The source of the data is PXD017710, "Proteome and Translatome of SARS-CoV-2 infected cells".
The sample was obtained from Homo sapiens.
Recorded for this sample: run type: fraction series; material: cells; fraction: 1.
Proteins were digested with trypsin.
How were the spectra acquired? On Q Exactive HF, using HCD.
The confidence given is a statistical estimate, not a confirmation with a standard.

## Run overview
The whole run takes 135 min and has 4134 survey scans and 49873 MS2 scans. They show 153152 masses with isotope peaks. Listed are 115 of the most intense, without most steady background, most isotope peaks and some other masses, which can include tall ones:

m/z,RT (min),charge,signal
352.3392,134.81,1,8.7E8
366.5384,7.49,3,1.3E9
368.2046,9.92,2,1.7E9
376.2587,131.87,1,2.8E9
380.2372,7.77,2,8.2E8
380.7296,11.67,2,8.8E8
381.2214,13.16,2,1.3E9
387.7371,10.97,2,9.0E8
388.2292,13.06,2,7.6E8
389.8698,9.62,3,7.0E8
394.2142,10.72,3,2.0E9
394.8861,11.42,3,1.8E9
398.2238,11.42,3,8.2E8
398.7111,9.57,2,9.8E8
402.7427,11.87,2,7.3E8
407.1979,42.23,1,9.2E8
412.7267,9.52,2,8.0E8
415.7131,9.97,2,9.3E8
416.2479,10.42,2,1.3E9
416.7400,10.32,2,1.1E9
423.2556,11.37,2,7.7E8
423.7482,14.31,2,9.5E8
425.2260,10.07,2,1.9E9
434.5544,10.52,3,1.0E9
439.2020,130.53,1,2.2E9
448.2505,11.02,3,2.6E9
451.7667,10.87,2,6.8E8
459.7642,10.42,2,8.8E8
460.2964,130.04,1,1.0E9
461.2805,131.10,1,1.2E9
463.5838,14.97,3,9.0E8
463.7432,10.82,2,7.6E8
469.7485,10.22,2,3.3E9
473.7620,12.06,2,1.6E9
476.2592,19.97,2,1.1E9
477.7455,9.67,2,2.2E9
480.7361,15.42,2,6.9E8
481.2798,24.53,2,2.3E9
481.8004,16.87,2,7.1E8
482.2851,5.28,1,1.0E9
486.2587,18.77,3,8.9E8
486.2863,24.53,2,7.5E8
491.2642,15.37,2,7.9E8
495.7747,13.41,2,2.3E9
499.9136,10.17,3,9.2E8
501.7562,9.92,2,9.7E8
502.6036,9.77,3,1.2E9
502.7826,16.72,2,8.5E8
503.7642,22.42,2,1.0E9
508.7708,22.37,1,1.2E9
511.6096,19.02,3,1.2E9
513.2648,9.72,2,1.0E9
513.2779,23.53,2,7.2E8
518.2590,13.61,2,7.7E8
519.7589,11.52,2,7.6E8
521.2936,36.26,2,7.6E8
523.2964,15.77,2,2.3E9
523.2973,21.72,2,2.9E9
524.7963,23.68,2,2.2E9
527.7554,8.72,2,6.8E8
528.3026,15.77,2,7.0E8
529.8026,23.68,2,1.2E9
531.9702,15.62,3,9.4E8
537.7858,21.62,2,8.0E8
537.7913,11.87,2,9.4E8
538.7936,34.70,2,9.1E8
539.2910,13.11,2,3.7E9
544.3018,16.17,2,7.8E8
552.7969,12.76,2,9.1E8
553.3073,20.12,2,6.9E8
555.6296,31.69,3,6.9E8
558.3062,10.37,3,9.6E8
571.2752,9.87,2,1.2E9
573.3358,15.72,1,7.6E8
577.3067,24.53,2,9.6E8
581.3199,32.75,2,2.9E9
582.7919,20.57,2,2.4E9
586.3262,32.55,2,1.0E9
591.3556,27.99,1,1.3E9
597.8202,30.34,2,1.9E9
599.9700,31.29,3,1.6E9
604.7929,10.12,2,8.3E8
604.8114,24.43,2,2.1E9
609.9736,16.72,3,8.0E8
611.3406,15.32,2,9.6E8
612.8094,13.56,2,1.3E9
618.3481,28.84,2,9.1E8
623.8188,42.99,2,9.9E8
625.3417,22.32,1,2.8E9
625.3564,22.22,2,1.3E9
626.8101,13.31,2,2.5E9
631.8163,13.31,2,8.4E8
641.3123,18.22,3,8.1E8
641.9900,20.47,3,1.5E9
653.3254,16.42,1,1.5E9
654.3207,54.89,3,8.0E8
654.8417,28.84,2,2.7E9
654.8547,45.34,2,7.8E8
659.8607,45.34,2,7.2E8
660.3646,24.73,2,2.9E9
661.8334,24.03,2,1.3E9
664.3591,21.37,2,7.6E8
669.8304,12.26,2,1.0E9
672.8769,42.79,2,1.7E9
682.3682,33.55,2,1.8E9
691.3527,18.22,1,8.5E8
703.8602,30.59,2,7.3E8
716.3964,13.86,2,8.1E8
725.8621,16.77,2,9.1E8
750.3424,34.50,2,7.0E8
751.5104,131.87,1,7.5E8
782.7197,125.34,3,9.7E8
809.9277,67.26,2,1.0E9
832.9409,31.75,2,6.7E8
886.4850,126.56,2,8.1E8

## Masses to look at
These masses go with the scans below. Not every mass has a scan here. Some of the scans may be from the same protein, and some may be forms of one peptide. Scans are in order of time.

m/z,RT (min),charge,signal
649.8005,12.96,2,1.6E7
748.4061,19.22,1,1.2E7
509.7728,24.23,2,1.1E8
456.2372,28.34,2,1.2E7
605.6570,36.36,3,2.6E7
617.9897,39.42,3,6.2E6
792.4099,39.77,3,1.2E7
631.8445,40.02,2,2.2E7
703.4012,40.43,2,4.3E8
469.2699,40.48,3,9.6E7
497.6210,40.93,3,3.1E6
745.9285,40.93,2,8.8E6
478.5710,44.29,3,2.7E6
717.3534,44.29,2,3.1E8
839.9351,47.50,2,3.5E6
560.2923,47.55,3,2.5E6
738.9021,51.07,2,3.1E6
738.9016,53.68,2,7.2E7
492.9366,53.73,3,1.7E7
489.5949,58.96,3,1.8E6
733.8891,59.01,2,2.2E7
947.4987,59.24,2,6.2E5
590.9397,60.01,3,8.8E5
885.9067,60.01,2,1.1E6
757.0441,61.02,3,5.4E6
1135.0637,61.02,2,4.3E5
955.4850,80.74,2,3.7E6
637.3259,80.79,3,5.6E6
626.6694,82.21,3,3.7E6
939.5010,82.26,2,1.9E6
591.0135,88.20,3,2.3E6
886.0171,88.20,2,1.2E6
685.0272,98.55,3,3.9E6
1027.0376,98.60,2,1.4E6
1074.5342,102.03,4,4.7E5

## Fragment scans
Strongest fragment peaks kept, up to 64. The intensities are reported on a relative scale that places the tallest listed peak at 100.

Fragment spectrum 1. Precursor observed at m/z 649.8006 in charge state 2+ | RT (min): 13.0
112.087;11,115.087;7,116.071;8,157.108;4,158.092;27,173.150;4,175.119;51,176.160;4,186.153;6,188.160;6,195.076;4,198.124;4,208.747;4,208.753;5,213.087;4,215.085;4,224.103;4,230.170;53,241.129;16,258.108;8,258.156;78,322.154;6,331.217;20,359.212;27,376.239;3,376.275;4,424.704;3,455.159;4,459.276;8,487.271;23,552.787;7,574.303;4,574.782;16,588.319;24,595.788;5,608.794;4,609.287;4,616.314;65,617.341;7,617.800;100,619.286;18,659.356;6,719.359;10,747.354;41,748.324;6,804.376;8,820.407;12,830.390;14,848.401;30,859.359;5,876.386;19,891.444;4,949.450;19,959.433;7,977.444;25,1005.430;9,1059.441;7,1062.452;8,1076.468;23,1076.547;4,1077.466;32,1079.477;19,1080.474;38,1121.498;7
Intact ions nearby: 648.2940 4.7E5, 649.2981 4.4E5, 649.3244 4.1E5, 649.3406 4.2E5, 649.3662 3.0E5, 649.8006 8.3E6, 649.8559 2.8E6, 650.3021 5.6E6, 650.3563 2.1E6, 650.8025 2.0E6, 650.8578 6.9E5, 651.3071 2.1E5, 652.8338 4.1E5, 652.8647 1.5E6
Best match: [+229.1629]-EQEMTEM[+15.9949]R, 99%
Protein: Lamin-B2 (LMNB2, Q03252)
Fragment ions:
y1 175.119
y2 322.154
b1 359.212
b2 487.271
b3 616.314
b4 747.354
b5 848.401
b6 977.444
y1-H2O 157.108
y1-NH3 158.092
y2-CH4SO 258.156
y5-CH4SO 619.286
y6-CH4SO 748.324
y7-CH4SO 876.386
b5-H2O 830.390
b6-H2O 959.433
a1 331.217
a2 459.276
a3 588.319
a4 719.359
a5 820.407
a6 949.450
p-CH4SO(2+) 617.800
imm R-NH3 112.087
tag ion 230.170

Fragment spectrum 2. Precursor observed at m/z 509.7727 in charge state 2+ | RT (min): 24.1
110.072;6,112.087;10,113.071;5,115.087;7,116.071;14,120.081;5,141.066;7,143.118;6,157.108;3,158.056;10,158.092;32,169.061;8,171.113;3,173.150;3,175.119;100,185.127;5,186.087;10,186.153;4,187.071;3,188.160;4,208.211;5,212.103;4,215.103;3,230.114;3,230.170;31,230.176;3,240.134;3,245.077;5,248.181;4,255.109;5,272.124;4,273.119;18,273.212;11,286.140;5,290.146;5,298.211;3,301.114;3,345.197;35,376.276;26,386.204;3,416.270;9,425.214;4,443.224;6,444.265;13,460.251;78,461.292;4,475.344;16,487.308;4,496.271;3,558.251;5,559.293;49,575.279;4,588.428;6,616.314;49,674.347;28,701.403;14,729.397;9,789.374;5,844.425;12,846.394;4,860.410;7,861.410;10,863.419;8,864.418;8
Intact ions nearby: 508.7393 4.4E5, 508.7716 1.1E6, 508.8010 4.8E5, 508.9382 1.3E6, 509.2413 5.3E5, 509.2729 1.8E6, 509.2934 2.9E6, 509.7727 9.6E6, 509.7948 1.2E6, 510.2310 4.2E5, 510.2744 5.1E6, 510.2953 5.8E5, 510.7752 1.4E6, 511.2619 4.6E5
Best match: [+229.1629]-DVDGLDR, 99%
Protein: Catenin alpha-1 (CTNNA1, P35221)
Fragment ions:
y1 175.119
y2 290.146
y4 460.251
y5 575.279
y6 674.347
b1 345.197
b2 444.265
b3 559.293
b4 616.314
b5 729.397
b6 844.425
y1-H2O 157.108
y1-NH3 158.092
y2-NH3 273.119
y3-NH3 386.204
y4-NH3 443.224
y5-NH3 558.251
a2 416.270
a5 701.403
internal-GL-CO 143.118
internal-GL 171.113
internal-VD 215.103
internal-VDG 272.124
internal-DGL 286.140
imm R-NH3 112.087
tag ion 230.170

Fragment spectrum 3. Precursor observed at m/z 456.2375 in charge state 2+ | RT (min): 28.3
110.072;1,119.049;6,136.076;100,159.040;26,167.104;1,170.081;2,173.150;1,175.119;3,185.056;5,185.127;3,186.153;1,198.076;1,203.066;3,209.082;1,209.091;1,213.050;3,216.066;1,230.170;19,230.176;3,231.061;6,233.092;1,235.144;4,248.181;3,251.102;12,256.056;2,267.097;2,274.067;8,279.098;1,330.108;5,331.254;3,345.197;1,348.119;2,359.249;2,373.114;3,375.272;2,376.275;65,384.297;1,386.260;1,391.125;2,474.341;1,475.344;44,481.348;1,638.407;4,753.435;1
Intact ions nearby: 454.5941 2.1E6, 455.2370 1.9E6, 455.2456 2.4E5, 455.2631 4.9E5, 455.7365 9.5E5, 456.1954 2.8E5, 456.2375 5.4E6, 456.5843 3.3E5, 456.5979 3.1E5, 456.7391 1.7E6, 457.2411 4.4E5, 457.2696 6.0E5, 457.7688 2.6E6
Best match: not identified

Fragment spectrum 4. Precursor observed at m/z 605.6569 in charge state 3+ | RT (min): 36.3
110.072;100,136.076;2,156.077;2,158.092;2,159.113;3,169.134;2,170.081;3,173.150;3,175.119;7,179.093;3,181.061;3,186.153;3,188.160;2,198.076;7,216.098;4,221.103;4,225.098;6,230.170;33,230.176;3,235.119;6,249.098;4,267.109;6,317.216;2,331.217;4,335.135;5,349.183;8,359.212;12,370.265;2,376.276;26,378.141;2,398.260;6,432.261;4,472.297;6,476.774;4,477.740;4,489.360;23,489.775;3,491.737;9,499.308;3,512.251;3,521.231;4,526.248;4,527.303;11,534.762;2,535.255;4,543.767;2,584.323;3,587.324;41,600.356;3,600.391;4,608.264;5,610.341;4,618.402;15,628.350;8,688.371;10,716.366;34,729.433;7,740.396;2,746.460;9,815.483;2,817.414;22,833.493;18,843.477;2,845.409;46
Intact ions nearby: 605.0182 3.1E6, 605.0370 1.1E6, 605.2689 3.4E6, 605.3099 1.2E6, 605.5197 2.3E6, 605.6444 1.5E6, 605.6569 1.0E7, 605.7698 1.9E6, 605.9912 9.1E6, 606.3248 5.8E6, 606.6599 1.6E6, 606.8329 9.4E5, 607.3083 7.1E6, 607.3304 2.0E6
Best match: [+229.1629]-ELDEEHSQELK[+229.1629], 99%
Protein: STE20-like serine/threonine-protein kinase (SLK, Q9H2G2)
Fragment ions:
y1 376.276
y2 489.360
y3 618.402
y4 746.460
y5 833.493
b1 359.212
b2 472.297
b3 587.324
b4 716.366
b5 845.409
b6(2+) 491.737
b7(2+) 535.255
y3-H2O 600.391
y4-NH3 729.433
y5-H2O 815.483
y6-H2O(2+) 476.774
b7-H2O(2+) 526.248
a1 331.217
a4 688.371
a5 817.414
internal-SQ 216.098
internal-HS 225.098
internal-EH-H2O 249.098
internal-EH 267.109
imm H 110.072
tag ion 230.170

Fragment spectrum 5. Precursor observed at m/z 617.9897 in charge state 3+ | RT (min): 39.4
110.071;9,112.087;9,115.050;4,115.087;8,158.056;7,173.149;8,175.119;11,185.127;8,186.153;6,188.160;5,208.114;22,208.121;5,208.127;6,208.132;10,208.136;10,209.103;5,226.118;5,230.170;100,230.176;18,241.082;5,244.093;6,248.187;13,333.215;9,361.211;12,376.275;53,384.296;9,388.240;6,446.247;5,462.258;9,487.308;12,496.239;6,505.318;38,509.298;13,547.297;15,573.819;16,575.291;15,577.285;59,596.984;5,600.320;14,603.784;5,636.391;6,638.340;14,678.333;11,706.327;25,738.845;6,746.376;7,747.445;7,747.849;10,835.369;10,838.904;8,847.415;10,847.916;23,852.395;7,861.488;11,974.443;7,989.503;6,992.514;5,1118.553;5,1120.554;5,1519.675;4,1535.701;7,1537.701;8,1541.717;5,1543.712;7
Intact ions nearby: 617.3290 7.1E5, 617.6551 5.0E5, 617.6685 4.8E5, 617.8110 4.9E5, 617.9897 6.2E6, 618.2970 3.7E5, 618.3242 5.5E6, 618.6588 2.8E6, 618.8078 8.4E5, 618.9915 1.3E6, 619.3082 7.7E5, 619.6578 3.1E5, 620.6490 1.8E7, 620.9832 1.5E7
Best match: [+229.1629]-MTDEERNELEK[+229.1629], 99%
Protein: Dystonin (DST, Q03001)
Fragment ions:
y1 376.275
y2 505.318
y4 747.445
y5 861.488
y6(2+) 509.298
y7(2+) 573.819
y8(2+) 638.340
y10(2+) 746.376
b1 361.211
b2 462.258
b3 577.285
b4 706.327
b5 835.369
b6(2+) 496.239
b10(2+) 738.845
y2-H2O 487.308
b6-NH3 974.443
a1 333.215
a4 678.333
imm R-NH3 112.087
tag ion 230.170

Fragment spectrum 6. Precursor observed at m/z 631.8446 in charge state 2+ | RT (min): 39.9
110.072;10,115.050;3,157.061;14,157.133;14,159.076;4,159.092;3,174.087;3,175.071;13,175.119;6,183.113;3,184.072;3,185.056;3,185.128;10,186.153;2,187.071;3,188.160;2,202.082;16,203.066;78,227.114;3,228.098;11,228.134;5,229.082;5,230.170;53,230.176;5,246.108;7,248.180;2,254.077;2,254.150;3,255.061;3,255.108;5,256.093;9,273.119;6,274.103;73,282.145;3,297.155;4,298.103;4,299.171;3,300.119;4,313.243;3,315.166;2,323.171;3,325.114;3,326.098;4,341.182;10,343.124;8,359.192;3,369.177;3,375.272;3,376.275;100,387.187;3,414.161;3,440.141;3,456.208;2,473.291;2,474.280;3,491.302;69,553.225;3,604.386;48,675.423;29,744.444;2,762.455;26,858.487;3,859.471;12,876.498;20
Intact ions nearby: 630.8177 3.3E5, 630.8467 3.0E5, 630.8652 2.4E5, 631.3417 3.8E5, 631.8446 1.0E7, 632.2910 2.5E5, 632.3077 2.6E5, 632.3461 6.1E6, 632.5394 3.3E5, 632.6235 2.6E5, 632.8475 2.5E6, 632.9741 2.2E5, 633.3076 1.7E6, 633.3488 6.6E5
Best match: SDALNSAIDK[+229.1629], 99%
Protein: Catenin alpha-1 (CTNNA1, P35221)
Fragment ions:
y1 376.275
y2 491.302
y3 604.386
y4 675.423
y5 762.455
y6 876.498
b2 203.066
b3 274.103
b4 387.187
y2-H2O 473.291
y2-NH3 474.280
y5-H2O 744.444
y6-H2O 858.487
y6-NH3 859.471
b2-H2O 185.056
b3-H2O 256.093
b4-H2O 369.177
a2 175.071
a3 246.108
a4 359.192
internal-AL-CO 157.133
internal-SA 159.076
internal-NS-CO 174.087
internal-NS-H2O 184.072
internal-AL 185.128
internal-DA 187.071
internal-NS 202.082
internal-LN 228.134
internal-NSA-H2O 255.108
internal-NSA 273.119
internal-LNS-H2O 297.155
internal-ALN 299.171
internal-LNS 315.166
tag ion 230.170

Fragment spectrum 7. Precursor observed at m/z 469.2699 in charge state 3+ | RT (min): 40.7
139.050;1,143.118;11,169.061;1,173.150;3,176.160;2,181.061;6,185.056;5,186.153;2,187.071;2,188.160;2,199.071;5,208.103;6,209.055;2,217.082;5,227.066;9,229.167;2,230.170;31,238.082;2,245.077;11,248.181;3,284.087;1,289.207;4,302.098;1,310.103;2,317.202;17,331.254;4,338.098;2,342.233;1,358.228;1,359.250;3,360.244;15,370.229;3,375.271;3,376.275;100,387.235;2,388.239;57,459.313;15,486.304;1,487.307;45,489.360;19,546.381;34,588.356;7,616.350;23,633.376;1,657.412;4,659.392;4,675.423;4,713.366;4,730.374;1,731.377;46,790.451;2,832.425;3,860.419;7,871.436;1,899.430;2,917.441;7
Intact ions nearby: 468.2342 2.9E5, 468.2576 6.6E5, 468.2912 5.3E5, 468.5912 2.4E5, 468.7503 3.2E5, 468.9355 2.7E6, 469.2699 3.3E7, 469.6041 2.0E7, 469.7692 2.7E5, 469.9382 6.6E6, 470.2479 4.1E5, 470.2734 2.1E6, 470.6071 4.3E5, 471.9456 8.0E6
Best match: [+229.1629]-SAVEDEGLK[+229.1629], 99%
Protein: Heat shock 70 kDa protein 1A (HSPA1A, P0DMV8)
Fragment ions:
y1 376.275
y2 489.360
y3 546.381
y4 675.423
y5 790.451
b1 317.202
b2 388.239
b3 487.307
b4 616.350
b5 731.377
b6 860.419
b7 917.441
y1-NH3 359.250
y4-H2O 657.412
b2-H2O 370.229
b5-H2O 713.366
b7-H2O 899.430
a1 289.207
a2 360.244
a3 459.313
a4 588.356
a6 832.425
internal-EG-H2O 169.061
internal-EG 187.071
internal-ED-CO 217.082
internal-ED-H2O 227.066
internal-ED 245.077
internal-DEG-H2O 284.087
internal-DEG 302.098
tag ion 230.170

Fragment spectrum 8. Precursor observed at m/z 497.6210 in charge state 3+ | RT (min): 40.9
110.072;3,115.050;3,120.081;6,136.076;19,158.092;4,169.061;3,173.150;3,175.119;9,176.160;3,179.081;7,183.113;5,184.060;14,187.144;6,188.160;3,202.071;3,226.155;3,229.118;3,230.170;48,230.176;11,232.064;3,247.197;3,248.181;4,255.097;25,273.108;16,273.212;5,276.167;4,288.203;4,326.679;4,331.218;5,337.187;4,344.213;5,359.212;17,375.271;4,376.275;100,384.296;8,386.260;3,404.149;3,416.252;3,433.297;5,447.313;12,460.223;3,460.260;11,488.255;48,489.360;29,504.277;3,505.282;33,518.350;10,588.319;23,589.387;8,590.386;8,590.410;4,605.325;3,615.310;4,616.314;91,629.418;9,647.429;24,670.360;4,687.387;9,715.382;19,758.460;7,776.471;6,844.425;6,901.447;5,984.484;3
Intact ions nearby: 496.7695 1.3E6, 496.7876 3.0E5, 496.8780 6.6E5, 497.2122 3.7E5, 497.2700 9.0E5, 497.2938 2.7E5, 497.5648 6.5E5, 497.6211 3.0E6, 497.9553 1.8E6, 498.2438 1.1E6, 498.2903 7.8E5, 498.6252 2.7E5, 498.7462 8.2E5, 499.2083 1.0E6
Best match: [+229.1629]-EEQVEGTIK[+229.1629], 99%
Protein: Dystonin (DST, Q03001)
Fragment ions:
y1 376.275
y2 489.360
y3 590.410
y4 647.429
y5 776.471
b1 359.212
b2 488.255
b3 616.314
b4 715.382
b5 844.425
b6 901.447
y4-H2O 629.418
y5-H2O 758.460
b7-H2O 984.484
a1 331.218
a2 460.260
a3 588.319
a4 687.387
internal-VE 229.118
tag ion 230.170

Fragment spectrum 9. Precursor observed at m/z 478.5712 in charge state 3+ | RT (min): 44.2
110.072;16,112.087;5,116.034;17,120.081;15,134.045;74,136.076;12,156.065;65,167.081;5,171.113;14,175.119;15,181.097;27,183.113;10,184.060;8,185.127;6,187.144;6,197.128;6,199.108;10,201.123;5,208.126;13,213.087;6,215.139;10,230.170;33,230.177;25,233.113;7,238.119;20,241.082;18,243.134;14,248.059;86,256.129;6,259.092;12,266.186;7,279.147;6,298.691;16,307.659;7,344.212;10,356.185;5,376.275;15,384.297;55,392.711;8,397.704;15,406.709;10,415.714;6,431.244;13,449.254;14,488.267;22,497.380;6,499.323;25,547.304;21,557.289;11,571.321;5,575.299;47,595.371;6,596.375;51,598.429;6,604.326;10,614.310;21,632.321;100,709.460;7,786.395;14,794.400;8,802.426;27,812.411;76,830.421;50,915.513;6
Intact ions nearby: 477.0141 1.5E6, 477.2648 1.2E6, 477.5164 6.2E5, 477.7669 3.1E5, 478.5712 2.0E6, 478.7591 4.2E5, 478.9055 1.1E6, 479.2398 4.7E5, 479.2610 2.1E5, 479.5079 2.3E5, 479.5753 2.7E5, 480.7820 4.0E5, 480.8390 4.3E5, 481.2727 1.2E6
Best match: [+229.1629]-GGSGSGPTIEEVD, 99%
Protein: Heat shock 70 kDa protein 1A (HSPA1A, P0DMV8)
Fragment ions:
y1 134.045
y2 233.113
b2 344.212
b3 431.244
b4 488.267
b5 575.299
b6 632.321
b8 830.421
y1-H2O 116.034
b5-H2O 557.289
b6-H2O 614.310
b8-H2O 812.411
a5 547.304
a6 604.326
a8 802.426
internal-GPT-H2O 238.119
internal-GPT 256.129
tag ion 230.170

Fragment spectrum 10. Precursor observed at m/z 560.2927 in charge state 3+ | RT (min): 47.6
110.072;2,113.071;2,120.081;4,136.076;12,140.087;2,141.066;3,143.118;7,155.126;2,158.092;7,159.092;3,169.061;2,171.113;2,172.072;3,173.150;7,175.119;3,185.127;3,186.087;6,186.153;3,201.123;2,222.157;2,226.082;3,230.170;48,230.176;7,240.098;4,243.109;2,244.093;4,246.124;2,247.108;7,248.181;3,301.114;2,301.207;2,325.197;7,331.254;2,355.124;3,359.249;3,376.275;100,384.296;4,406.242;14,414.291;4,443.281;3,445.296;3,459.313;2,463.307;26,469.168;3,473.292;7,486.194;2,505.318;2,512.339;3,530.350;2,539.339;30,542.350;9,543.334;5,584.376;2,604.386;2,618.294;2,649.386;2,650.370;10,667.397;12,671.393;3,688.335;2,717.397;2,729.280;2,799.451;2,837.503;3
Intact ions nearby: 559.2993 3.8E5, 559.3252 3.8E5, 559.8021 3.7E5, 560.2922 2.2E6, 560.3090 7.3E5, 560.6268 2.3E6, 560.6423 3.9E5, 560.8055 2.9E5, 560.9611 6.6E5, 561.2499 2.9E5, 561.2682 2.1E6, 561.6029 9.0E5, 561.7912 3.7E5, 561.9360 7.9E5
Best match: NAGNEQDLGIQYK[+229.1629], 99%
Protein: Catenin alpha-1 (CTNNA1, P35221)
Fragment ions:
y1 376.275
y2 539.339
y3 667.397
y5 837.503
b2 186.087
b3 243.109
b5 486.194
b7 729.280
y1-NH3 359.249
y3-H2O 649.386
y3-NH3 650.370
b2-NH3 169.061
b3-NH3 226.082
b5-NH3 469.168
a2 158.092
internal-LG-CO 143.118
internal-LG 171.113
internal-GN 172.072
internal-NE 244.093
internal-GNE 301.114
imm Y 136.076
tag ion 230.170

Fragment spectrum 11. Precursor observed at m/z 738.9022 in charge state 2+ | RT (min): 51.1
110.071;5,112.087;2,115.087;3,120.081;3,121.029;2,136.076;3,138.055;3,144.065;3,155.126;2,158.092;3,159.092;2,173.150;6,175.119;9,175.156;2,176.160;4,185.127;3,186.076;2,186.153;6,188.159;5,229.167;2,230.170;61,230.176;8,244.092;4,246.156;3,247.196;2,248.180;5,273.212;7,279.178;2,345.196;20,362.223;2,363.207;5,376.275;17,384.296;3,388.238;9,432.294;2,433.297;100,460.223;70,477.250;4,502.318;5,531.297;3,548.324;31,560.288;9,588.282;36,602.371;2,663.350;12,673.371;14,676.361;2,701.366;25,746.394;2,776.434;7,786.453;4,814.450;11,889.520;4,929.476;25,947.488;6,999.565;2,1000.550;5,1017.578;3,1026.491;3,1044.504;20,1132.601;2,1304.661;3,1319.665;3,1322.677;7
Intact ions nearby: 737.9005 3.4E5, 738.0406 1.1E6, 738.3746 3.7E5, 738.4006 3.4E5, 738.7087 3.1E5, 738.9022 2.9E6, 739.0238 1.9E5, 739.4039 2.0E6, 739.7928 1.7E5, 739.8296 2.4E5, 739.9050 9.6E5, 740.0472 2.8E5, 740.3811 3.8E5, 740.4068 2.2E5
Best match: [+229.1629]-DDQLLDDGK[+229.1629], 99%
Protein: Elongin-B (ELOB, Q15370)
Fragment ions:
y1 376.275
y2 433.297
y3 548.324
y4 663.350
y5 776.434
y6 889.520
y7 1017.578
y8 1132.601
b1 345.196
b2 460.223
b3 588.282
b4 701.366
b5 814.450
b6 929.476
b7 1044.504
y3-NH3 531.297
y7-H2O 999.565
y7-NH3 1000.550
b7-H2O 1026.491
a3 560.288
a4 673.371
a5 786.453
internal-DQ 244.092
tag ion 230.170

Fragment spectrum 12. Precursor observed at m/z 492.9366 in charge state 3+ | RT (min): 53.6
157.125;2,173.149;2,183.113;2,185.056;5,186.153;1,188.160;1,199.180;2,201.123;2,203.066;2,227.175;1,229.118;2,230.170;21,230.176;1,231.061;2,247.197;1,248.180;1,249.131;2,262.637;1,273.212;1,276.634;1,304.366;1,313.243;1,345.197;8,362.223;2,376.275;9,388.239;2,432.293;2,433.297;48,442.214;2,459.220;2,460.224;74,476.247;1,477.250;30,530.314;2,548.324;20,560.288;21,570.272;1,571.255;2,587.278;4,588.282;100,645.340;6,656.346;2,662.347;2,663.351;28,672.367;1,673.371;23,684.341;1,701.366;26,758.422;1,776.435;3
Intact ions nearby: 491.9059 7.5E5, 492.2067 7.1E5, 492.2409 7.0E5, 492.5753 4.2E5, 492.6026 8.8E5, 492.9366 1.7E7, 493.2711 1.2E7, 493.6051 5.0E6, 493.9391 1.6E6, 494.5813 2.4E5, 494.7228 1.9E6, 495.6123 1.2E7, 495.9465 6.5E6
The same neutral mass as scan 11, at another charge, but 3 min later. Recurring here: scan 11's b2, b3, b4, y1, y2, y3, y4 and y5.
Best match: [+229.1629]-DDQLLDDGK[+229.1629], 99%
Protein: Elongin-B (ELOB, Q15370)
Fragment ions:
y1 376.275
y2 433.297
y3 548.324
y4 663.351
y5 776.435
b1 345.197
b2 460.224
b3 588.282
b4 701.366
y3-H2O 530.314
y4-H2O 645.340
y5-H2O 758.422
b2-H2O 442.214
b3-H2O 570.272
b3-NH3 571.255
b4-NH3 684.341
a3 560.288
a4 673.371
internal-LL-CO 199.180
internal-LD-CO 201.123
internal-DD-CO 203.066
internal-LL 227.175
internal-LD 229.118
internal-DD 231.061
tag ion 230.170

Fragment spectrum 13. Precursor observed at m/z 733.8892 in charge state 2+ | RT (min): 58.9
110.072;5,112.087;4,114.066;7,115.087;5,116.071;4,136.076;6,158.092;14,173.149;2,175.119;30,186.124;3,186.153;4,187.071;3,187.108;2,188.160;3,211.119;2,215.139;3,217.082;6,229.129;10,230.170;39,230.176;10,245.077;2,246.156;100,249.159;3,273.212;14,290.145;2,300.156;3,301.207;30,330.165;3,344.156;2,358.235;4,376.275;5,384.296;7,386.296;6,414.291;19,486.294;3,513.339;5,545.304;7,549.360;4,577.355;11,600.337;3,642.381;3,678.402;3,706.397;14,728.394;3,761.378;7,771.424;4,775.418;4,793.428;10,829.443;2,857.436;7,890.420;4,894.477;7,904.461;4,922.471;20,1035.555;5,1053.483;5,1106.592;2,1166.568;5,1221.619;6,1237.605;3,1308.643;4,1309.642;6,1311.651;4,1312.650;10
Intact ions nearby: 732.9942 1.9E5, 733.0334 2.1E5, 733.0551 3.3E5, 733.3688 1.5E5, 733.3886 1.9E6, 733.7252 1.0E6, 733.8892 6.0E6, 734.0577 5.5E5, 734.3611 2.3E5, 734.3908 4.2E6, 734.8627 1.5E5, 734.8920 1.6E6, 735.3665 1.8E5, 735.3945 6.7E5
Best match: [+229.1629]-ALYESELADAR, 99%
Protein: Lamin-B2 (LMNB2, Q03252)
Fragment ions:
y1 175.119
y2 246.156
y5 545.304
y7 761.378
y8 890.420
y9 1053.483
y10 1166.568
b1 301.207
b2 414.291
b3 577.355
b4 706.397
b5 793.428
b6 922.471
b7 1035.555
b8 1106.592
b9 1221.619
y1-NH3 158.092
y2-NH3 229.129
y3-NH3 344.156
b5-H2O 775.418
b6-H2O 904.461
a1 273.212
a2 386.296
a3 549.360
a4 678.402
a6 894.477
internal-AD 187.071
internal-ES 217.082
internal-LAD 300.156
internal-SEL 330.165
imm R-NH3 112.087
imm Y 136.076
tag ion 230.170

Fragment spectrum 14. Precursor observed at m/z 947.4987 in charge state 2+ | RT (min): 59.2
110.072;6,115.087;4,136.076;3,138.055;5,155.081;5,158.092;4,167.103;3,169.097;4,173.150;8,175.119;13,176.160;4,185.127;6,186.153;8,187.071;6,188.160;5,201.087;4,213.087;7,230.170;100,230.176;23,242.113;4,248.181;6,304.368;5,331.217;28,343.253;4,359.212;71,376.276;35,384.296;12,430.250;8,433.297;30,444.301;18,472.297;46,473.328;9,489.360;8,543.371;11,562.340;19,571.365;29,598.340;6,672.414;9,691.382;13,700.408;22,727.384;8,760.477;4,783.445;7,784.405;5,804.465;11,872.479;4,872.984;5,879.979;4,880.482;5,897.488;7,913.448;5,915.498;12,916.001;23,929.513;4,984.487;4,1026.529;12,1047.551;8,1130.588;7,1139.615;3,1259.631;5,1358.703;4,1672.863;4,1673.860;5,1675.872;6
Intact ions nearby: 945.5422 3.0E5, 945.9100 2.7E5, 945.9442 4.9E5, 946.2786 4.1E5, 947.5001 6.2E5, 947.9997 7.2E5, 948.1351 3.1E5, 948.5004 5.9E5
Best match: [+229.1629]-EIVEM[+15.9949]NEIEEGK[+229.1629], 99%
Protein: STE20-like serine/threonine-protein kinase (SLK, Q9H2G2)
Fragment ions:
y1 376.276
y2 433.297
y3 562.340
y4 691.382
y5 804.465
y7 1047.551
b1 359.212
b2 472.297
b3 571.365
b4 700.408
y6-H2O 915.498
y8-CH4SO 1130.588
y9-CH4SO 1259.631
y10-CH4SO 1358.703
b5-CH4SO 783.445
b6-CH4SO 897.488
b7-CH4SO 1026.529
b8-CH4SO 1139.615
a1 331.217
a2 444.301
a3 543.371
a4 672.414
internal-EG 187.071
tag ion 230.170

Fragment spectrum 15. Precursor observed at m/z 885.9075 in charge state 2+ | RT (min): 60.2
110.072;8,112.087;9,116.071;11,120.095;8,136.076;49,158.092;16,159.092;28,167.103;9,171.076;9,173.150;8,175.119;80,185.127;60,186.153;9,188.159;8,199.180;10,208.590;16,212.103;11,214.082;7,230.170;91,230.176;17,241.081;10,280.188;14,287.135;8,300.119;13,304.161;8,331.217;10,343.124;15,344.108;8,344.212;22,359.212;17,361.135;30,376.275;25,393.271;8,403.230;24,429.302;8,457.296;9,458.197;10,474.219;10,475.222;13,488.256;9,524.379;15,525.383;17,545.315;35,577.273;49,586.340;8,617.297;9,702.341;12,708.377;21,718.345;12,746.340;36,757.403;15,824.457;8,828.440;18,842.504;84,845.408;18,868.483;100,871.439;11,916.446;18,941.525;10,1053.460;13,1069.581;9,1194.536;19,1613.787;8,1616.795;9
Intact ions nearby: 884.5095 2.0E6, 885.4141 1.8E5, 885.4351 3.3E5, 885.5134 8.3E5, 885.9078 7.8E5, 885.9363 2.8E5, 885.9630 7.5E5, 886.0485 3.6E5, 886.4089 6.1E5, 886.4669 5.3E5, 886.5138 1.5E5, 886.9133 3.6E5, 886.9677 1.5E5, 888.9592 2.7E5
Best match: [+229.1629]-EEEEVAYDWSER, 99%
Protein: Dystonin (DST, Q03001)
Fragment ions:
y1 175.119
y2 304.161
y4 577.273
b1 359.212
b2 488.256
b3 617.297
b4 746.340
b5 845.408
b6 916.446
b8 1194.536
y1-NH3 158.092
y2-NH3 287.135
a1 331.217
a4 718.345
imm R-NH3 112.087
imm Y 136.076
imm W 159.092
tag ion 230.170

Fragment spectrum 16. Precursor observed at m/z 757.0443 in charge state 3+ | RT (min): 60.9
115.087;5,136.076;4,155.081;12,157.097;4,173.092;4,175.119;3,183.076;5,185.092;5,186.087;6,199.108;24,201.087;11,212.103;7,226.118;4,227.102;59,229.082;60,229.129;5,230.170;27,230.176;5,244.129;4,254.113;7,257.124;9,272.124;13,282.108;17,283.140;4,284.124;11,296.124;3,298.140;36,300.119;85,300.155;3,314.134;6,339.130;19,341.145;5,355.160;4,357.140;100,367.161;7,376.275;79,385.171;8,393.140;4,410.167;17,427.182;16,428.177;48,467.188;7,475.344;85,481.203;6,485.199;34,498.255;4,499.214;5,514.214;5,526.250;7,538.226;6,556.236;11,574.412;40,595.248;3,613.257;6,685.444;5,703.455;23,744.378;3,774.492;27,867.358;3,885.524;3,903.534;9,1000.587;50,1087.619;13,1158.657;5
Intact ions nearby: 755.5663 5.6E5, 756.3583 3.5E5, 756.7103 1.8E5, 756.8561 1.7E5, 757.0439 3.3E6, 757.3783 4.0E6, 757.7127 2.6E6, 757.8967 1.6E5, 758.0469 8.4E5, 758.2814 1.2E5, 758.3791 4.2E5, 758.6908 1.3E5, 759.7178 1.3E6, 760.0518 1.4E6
Best match: [+42.0106]-GEAGAGAGASGGPEASPEAEVVK[+229.1629], 99%
Protein: Protein HGH1 homolog (HGH1, Q9BTY7)
Fragment ions:
y1 376.275
y2 475.344
y3 574.412
y4 703.455
y5 774.492
y6 903.534
y7 1000.587
y8 1087.619
y9 1158.657
b2 229.082
b3 300.119
b4 357.140
b5 428.177
b6 485.199
b7 556.236
b8 613.257
y4-H2O 685.444
y6-H2O 885.524
b3-H2O 282.108
b4-H2O 339.130
b5-H2O 410.167
b6-H2O 467.188
b7-H2O 538.226
b8-H2O 595.248
b12-H2O 867.358
a2 201.087
a3 272.124
internal-GP 155.081
internal-SP-CO 157.097
internal-SP 185.092
internal-GAG 186.087
internal-PE-CO 199.108
internal-GGP 212.103
internal-PE 227.102
internal-AGAG 257.124
internal-GPE 284.124
internal-SPE-H2O 296.124
internal-PEA 298.140
internal-AEV 300.155
internal-SPE 314.134
internal-GGPE 341.145
internal-GPEA 355.160
internal-PEAS 385.171
internal-PEAE 427.182
internal-PEAEV 526.250
tag ion 230.170

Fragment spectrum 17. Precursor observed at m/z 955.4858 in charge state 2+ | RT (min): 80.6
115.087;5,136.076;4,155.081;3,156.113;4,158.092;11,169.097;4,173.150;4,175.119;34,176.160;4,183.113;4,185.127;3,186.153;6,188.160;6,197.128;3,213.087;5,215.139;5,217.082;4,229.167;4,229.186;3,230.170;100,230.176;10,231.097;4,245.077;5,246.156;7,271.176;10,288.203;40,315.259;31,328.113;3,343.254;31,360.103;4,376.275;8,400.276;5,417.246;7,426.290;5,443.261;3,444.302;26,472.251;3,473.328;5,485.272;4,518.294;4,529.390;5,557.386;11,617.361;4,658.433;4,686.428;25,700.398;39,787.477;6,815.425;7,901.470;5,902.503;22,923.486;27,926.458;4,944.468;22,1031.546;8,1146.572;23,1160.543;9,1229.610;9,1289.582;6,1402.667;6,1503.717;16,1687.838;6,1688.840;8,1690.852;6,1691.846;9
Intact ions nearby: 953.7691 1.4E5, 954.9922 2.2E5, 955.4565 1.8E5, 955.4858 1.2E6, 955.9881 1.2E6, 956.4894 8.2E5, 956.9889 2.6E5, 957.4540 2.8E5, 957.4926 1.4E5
Best match: [+229.1629]-ITLETDEDM[+15.9949]VTEIR, 99%
Protein: Splicing factor 3B subunit 3 (SF3B3, Q15393)
Fragment ions:
y1 175.119
y2 288.203
y3 417.246
y4 518.294
y5 617.361
b1 343.254
b2 444.302
b3 557.386
b4 686.428
b5 787.477
b6 902.503
b7 1031.546
b8 1146.572
y1-NH3 158.092
y2-NH3 271.176
y6-CH4SO 700.398
y7-CH4SO 815.425
y8-CH4SO 944.468
y10-CH4SO 1160.543
y11-CH4SO 1289.582
y12-CH4SO 1402.667
y13-CH4SO 1503.717
b2-H2O 426.290
b9-CH4SO 1229.610
a1 315.259
a3 529.390
a4 658.433
p-CH4SO(2+) 923.486
internal-TL-H2O 197.128
internal-ET-H2O 213.087
internal-TL 215.139
internal-TD 217.082
internal-ET 231.097
internal-DE 245.077
internal-DED 360.103
tag ion 230.170

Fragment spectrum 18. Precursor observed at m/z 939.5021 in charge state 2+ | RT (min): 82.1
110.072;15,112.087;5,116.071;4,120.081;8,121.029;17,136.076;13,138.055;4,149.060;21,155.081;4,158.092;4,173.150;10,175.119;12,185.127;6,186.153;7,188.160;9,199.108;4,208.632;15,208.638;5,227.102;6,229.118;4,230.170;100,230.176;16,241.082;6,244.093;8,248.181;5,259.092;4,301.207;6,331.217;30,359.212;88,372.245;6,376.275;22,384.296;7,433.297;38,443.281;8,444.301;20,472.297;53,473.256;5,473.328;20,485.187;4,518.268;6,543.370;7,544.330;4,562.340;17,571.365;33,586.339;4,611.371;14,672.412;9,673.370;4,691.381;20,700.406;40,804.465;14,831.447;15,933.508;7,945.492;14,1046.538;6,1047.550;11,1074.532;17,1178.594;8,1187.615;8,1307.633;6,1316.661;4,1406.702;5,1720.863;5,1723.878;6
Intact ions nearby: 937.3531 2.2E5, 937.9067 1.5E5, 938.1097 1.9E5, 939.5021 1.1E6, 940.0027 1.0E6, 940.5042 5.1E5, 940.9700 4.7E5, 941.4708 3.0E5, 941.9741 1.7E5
Against scan 14, the neutral mass is about 15.99 Da lighter. The peaks in common include scan 14's b3, b4, y1, y2, y3, y4, y5 and y7.
Best match: [+229.1629]-EIVEMNEIEEGK[+229.1629], 99%
Protein: STE20-like serine/threonine-protein kinase (SLK, Q9H2G2)
Fragment ions:
y1 376.275
y2 433.297
y3 562.340
y4 691.381
y5 804.465
y6 933.508
y7 1047.550
y8 1178.594
y9 1307.633
y10 1406.702
b1 359.212
b2 472.297
b3 571.365
b4 700.406
b5 831.447
b6 945.492
b7 1074.532
b8 1187.615
b9 1316.661
y3-H2O 544.330
y4-H2O 673.370
a1 331.217
a2 444.301
a3 543.370
a4 672.412
a7 1046.538
internal-VE 229.118
internal-EE-H2O 241.082
internal-NE 244.093
internal-EE 259.092
tag ion 230.170

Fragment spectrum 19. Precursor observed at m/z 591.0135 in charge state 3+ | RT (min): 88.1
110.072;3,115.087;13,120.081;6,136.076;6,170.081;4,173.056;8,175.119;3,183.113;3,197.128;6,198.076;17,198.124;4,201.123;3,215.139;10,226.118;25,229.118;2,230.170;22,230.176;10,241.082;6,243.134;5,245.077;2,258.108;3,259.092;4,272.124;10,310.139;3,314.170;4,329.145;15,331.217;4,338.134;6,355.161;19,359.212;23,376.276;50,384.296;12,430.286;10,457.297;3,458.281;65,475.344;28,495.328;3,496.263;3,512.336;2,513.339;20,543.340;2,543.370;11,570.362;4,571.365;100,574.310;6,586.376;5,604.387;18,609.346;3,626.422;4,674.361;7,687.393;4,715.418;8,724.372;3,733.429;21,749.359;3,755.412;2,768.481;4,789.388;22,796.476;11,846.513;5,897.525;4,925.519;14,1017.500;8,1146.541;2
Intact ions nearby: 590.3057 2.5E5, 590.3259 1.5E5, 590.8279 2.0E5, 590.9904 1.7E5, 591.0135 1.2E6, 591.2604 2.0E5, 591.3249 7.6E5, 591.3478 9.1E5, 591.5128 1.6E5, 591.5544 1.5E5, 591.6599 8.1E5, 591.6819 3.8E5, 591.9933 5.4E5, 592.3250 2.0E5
Best match: [+229.1629]-EVIPQEIEEVK[+229.1629], 99%
Protein: Dystonin (DST, Q03001)
Fragment ions:
y1 376.276
y2 475.344
y3 604.387
y4 733.429
y5 846.513
b1 359.212
b2 458.281
b3 571.365
b5 796.476
b6 925.519
y3-H2O 586.376
y4-H2O 715.418
a1 331.217
a2 430.286
a3 543.370
a5 768.481
a6 897.525
internal-PQ-CO 198.124
internal-EV-CO 201.123
internal-EI-CO 215.139
internal-PQ 226.118
internal-EV 229.118
internal-EE-H2O 241.082
internal-EI 243.134
internal-QE 258.108
internal-EE 259.092
internal-PQE 355.161
tag ion 230.170

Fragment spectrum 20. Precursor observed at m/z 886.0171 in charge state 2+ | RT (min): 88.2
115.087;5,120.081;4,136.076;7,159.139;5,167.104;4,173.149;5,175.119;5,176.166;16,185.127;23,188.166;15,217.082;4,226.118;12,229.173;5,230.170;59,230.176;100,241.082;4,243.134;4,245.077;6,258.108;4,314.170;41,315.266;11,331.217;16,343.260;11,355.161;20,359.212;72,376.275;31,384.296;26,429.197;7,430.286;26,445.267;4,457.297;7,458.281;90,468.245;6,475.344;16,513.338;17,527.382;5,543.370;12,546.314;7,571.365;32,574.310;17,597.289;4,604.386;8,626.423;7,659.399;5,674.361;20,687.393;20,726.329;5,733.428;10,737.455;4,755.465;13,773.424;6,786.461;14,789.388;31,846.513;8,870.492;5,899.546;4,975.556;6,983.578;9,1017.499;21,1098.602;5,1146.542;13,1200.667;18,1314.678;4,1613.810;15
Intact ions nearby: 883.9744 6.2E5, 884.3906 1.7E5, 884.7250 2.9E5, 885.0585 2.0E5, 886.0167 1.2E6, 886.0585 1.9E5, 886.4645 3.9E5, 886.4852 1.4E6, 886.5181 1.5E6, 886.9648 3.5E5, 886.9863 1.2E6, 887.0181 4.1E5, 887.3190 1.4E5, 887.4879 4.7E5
Same neutral mass as scan 19, at another charge and at about the same time. Shared peaks include scan 19's b1, b2, b3, y1, y2, y3, y4 and y5.
Best match: [+229.1629]-EVIPQEIEEVK[+229.1629], 99%
Protein: Dystonin (DST, Q03001)
Fragment ions:
y1 376.275
y2 475.344
y3 604.386
y4 733.428
y5 846.513
y6 975.556
y8 1200.667
b1 359.212
b2 458.281
b3 571.365
a1 331.217
a2 430.286
a3 543.370
internal-PQE 355.161
internal-IPQE 468.245
internal-PQEIE 597.289
internal-PQEIEE 726.329
tag ion 230.170

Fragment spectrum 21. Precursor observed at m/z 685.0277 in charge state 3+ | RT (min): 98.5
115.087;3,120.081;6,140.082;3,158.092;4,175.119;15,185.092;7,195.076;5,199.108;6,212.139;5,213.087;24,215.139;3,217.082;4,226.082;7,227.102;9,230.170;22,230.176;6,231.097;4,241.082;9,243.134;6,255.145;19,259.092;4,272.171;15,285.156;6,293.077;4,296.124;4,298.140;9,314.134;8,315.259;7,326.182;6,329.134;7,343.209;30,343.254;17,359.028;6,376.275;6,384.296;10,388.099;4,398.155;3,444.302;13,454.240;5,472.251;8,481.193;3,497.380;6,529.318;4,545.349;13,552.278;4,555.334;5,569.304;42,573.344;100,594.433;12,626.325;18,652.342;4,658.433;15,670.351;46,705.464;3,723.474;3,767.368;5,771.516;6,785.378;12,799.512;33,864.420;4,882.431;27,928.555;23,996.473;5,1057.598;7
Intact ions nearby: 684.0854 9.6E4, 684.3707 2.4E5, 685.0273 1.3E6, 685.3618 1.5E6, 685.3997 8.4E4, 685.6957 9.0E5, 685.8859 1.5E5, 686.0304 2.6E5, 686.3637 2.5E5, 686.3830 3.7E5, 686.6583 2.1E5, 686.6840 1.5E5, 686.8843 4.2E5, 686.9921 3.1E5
Best match: [+229.1629]-LTELLEENPDTPEAPR, 99%
Protein: Dystonin (DST, Q03001)
Fragment ions:
y1 175.119
y2 272.171
y3 343.209
y4 472.251
y5 569.304
y5(2+) 285.156
y6 670.351
y7 785.378
y8 882.431
y9 996.473
b1 343.254
b2 444.302
b3 573.344
b5 799.512
b6 928.555
b7 1057.598
y1-NH3 158.092
y2-NH3 255.145
y3-NH3 326.182
y4-H2O 454.240
y5-NH3 552.278
y6-H2O 652.342
y7-H2O 767.368
y8-H2O 864.420
b3-H2O 555.334
a1 315.259
a3 545.349
a5 771.516
internal-PD-CO 185.092
internal-TP 199.108
internal-PD 213.087
internal-EL-CO 215.139
internal-DT 217.082
internal-PE 227.102
internal-TE 231.097
internal-EE-H2O 241.082
internal-EL 243.134
internal-EE 259.092
internal-PDT-H2O 296.124
internal-PEA 298.140
internal-PDT 314.134
tag ion 230.170

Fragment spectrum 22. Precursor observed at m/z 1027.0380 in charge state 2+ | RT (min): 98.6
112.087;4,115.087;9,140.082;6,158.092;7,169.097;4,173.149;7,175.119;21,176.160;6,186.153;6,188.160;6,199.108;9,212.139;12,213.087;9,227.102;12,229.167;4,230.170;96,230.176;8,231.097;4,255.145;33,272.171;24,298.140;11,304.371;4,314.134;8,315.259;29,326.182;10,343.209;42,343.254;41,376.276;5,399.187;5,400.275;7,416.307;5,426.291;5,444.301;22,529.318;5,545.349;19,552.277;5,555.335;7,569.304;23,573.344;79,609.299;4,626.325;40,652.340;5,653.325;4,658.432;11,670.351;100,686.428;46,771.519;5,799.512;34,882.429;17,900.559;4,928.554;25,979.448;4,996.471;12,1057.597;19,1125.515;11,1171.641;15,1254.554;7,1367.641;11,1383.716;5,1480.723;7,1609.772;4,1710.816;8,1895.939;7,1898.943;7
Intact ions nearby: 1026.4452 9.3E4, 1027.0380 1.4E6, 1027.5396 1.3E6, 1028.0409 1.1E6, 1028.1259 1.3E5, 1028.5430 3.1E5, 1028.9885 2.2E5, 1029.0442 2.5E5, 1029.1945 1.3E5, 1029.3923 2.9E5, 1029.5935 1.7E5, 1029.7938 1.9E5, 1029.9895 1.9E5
Same neutral mass as scan 21, in a different charge state and at about the same time. Shared peaks include scan 21's b7, y1, y2, y3, y5, y6, y8 and y9.
Best match: [+229.1629]-LTELLEENPDTPEAPR, 99%
Protein: Dystonin (DST, Q03001)
Fragment ions:
y1 175.119
y2 272.171
y3 343.209
y5 569.304
y6 670.351
y8 882.429
y9 996.471
y10 1125.515
y11 1254.554
y12 1367.641
y13 1480.723
y14 1609.772
y15 1710.816
b1 343.254
b2 444.301
b3 573.344
b4 686.428
b5 799.512
b6 928.554
b7 1057.597
b8 1171.641
b10 1383.716
y1-NH3 158.092
y2-NH3 255.145
y3-NH3 326.182
y5-NH3 552.277
y6-H2O 652.340
y6-NH3 653.325
y9-NH3 979.448
b2-H2O 426.291
b3-H2O 555.335
a1 315.259
a2 416.307
a3 545.349
a4 658.432
a5 771.519
a6 900.559
internal-AP 169.097
internal-TP 199.108
internal-PD 213.087
internal-PE 227.102
internal-TE 231.097
internal-PEA 298.140
internal-PDT 314.134
internal-TPEA 399.187
imm R-NH3 112.087
tag ion 230.170

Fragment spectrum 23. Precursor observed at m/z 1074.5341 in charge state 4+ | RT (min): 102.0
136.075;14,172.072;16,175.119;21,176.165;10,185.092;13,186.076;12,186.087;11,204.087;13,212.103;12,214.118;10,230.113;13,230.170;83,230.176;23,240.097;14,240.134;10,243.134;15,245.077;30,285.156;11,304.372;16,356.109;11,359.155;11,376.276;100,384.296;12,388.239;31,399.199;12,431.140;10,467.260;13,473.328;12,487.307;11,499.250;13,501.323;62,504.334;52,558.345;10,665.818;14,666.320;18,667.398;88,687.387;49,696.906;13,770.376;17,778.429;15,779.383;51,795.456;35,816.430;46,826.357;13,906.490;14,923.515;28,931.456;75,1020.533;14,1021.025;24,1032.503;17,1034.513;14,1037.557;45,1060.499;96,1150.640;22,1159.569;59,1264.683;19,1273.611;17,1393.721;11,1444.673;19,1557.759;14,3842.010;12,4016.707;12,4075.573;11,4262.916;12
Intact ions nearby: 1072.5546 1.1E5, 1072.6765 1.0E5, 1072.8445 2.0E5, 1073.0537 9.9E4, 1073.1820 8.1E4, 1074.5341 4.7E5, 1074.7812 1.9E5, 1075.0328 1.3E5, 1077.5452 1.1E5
Best match: [+229.1629]-SAIGEEDEVNGNLLETDVDGQVGTTQENLNQQYQK[+229.1629] picked at isotope +1, 98%
Protein: Dystonin (DST, Q03001)
Fragment ions:
y1 376.276
y2 504.334
y3 667.398
y4 795.456
y5 923.515
y6 1037.557
y7 1150.640
y8 1264.683
y9 1393.721
b2 388.239
b3 501.323
b4 558.345
b5 687.387
b6 816.430
b7 931.456
b8 1060.499
b9 1159.569
b10 1273.611
b12 1444.673
b13 1557.759
y2-NH3 487.307
y4-NH3 778.429
y5-NH3 906.490
y6-NH3 1020.533
a3 473.328
a8 1032.503
internal-NG 172.072
internal-GQ 186.087
internal-TQ-H2O 212.103
internal-VN 214.118
internal-TQ 230.113
internal-LE 243.134
internal-ED 245.077
internal-GNL 285.156
internal-TQE 359.155
internal-NGNL 399.199
internal-GEED 431.140
imm Y 136.075
tag ion 230.170

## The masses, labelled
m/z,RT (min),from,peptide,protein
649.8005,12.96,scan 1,[+229.1629]-EQEMTEM[+15.9949]R,LMNB2
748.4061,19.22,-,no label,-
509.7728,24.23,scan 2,[+229.1629]-DVDGLDR,CTNNA1
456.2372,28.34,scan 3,no label,-
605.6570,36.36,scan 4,[+229.1629]-ELDEEHSQELK[+229.1629],SLK
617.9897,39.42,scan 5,[+229.1629]-MTDEERNELEK[+229.1629],DST
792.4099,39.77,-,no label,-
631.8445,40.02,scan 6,SDALNSAIDK[+229.1629],CTNNA1
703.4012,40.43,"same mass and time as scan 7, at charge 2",[+229.1629]-SAVEDEGLK[+229.1629],HSPA1A
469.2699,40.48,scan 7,[+229.1629]-SAVEDEGLK[+229.1629],HSPA1A
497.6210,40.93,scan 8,[+229.1629]-EEQVEGTIK[+229.1629],DST
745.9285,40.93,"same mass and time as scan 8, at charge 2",[+229.1629]-EEQVEGTIK[+229.1629],DST
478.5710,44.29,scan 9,[+229.1629]-GGSGSGPTIEEVD,HSPA1A
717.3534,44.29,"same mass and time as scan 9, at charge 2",[+229.1629]-GGSGSGPTIEEVD,HSPA1A
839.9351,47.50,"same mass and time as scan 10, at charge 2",NAGNEQDLGIQYK[+229.1629],CTNNA1
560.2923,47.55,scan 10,NAGNEQDLGIQYK[+229.1629],CTNNA1
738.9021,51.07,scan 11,[+229.1629]-DDQLLDDGK[+229.1629],ELOB
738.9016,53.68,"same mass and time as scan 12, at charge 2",[+229.1629]-DDQLLDDGK[+229.1629],ELOB
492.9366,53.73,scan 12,[+229.1629]-DDQLLDDGK[+229.1629],ELOB
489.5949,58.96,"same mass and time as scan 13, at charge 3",[+229.1629]-ALYESELADAR,LMNB2
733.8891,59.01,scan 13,[+229.1629]-ALYESELADAR,LMNB2
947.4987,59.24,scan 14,[+229.1629]-EIVEM[+15.9949]NEIEEGK[+229.1629],SLK
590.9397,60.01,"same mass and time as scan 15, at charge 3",[+229.1629]-EEEEVAYDWSER,DST
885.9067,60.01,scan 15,[+229.1629]-EEEEVAYDWSER,DST
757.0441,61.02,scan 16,[+42.0106]-GEAGAGAGASGGPEASPEAEVVK[+229.1629],HGH1
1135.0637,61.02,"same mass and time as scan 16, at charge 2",[+42.0106]-GEAGAGAGASGGPEASPEAEVVK[+229.1629],HGH1
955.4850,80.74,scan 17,[+229.1629]-ITLETDEDM[+15.9949]VTEIR,SF3B3
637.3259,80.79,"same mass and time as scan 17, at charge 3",[+229.1629]-ITLETDEDM[+15.9949]VTEIR,SF3B3
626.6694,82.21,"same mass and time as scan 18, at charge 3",[+229.1629]-EIVEMNEIEEGK[+229.1629],SLK
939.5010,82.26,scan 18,[+229.1629]-EIVEMNEIEEGK[+229.1629],SLK
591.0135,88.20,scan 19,[+229.1629]-EVIPQEIEEVK[+229.1629],DST
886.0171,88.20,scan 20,[+229.1629]-EVIPQEIEEVK[+229.1629],DST
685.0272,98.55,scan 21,[+229.1629]-LTELLEENPDTPEAPR,DST
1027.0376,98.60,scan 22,[+229.1629]-LTELLEENPDTPEAPR,DST
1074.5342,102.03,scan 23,[+229.1629]-SAIGEEDEVNGNLLETDVDGQVGTTQENLNQQYQK[+229.1629] picked at isotope +1,DST

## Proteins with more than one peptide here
- Scans 1 and 13: 2 peptides of Lamin-B2 (LMNB2, Q03252). These scans cover residues 94-104 and 357-364 of its 620 residues.
- Scans 2, 6 and 10: 3 peptides of Catenin alpha-1 (CTNNA1, P35221). These scans cover residues 166-178, 361-370 and 534-540 of its 906 residues.
- Scans 4, 14 and 18: 2 peptides of STE20-like serine/threonine-protein kinase (SLK, Q9H2G2). These scans cover residues 604-615 and 1166-1176 of its 1235 residues.
- Scans 5, 8, 15, 19, 20, 21, 22 and 23: 6 peptides of Dystonin (DST, Q03001). These scans cover residues 719-730, 1506-1516, 3818-3852, 4579-4594, 5273-5281 and 7060-7070 of its 7570 residues.
- Scans 7 and 9: 2 peptides of Heat shock 70 kDa protein 1A (HSPA1A, P0DMV8). These scans cover residues 551-559 and 629-641 of its 641 residues.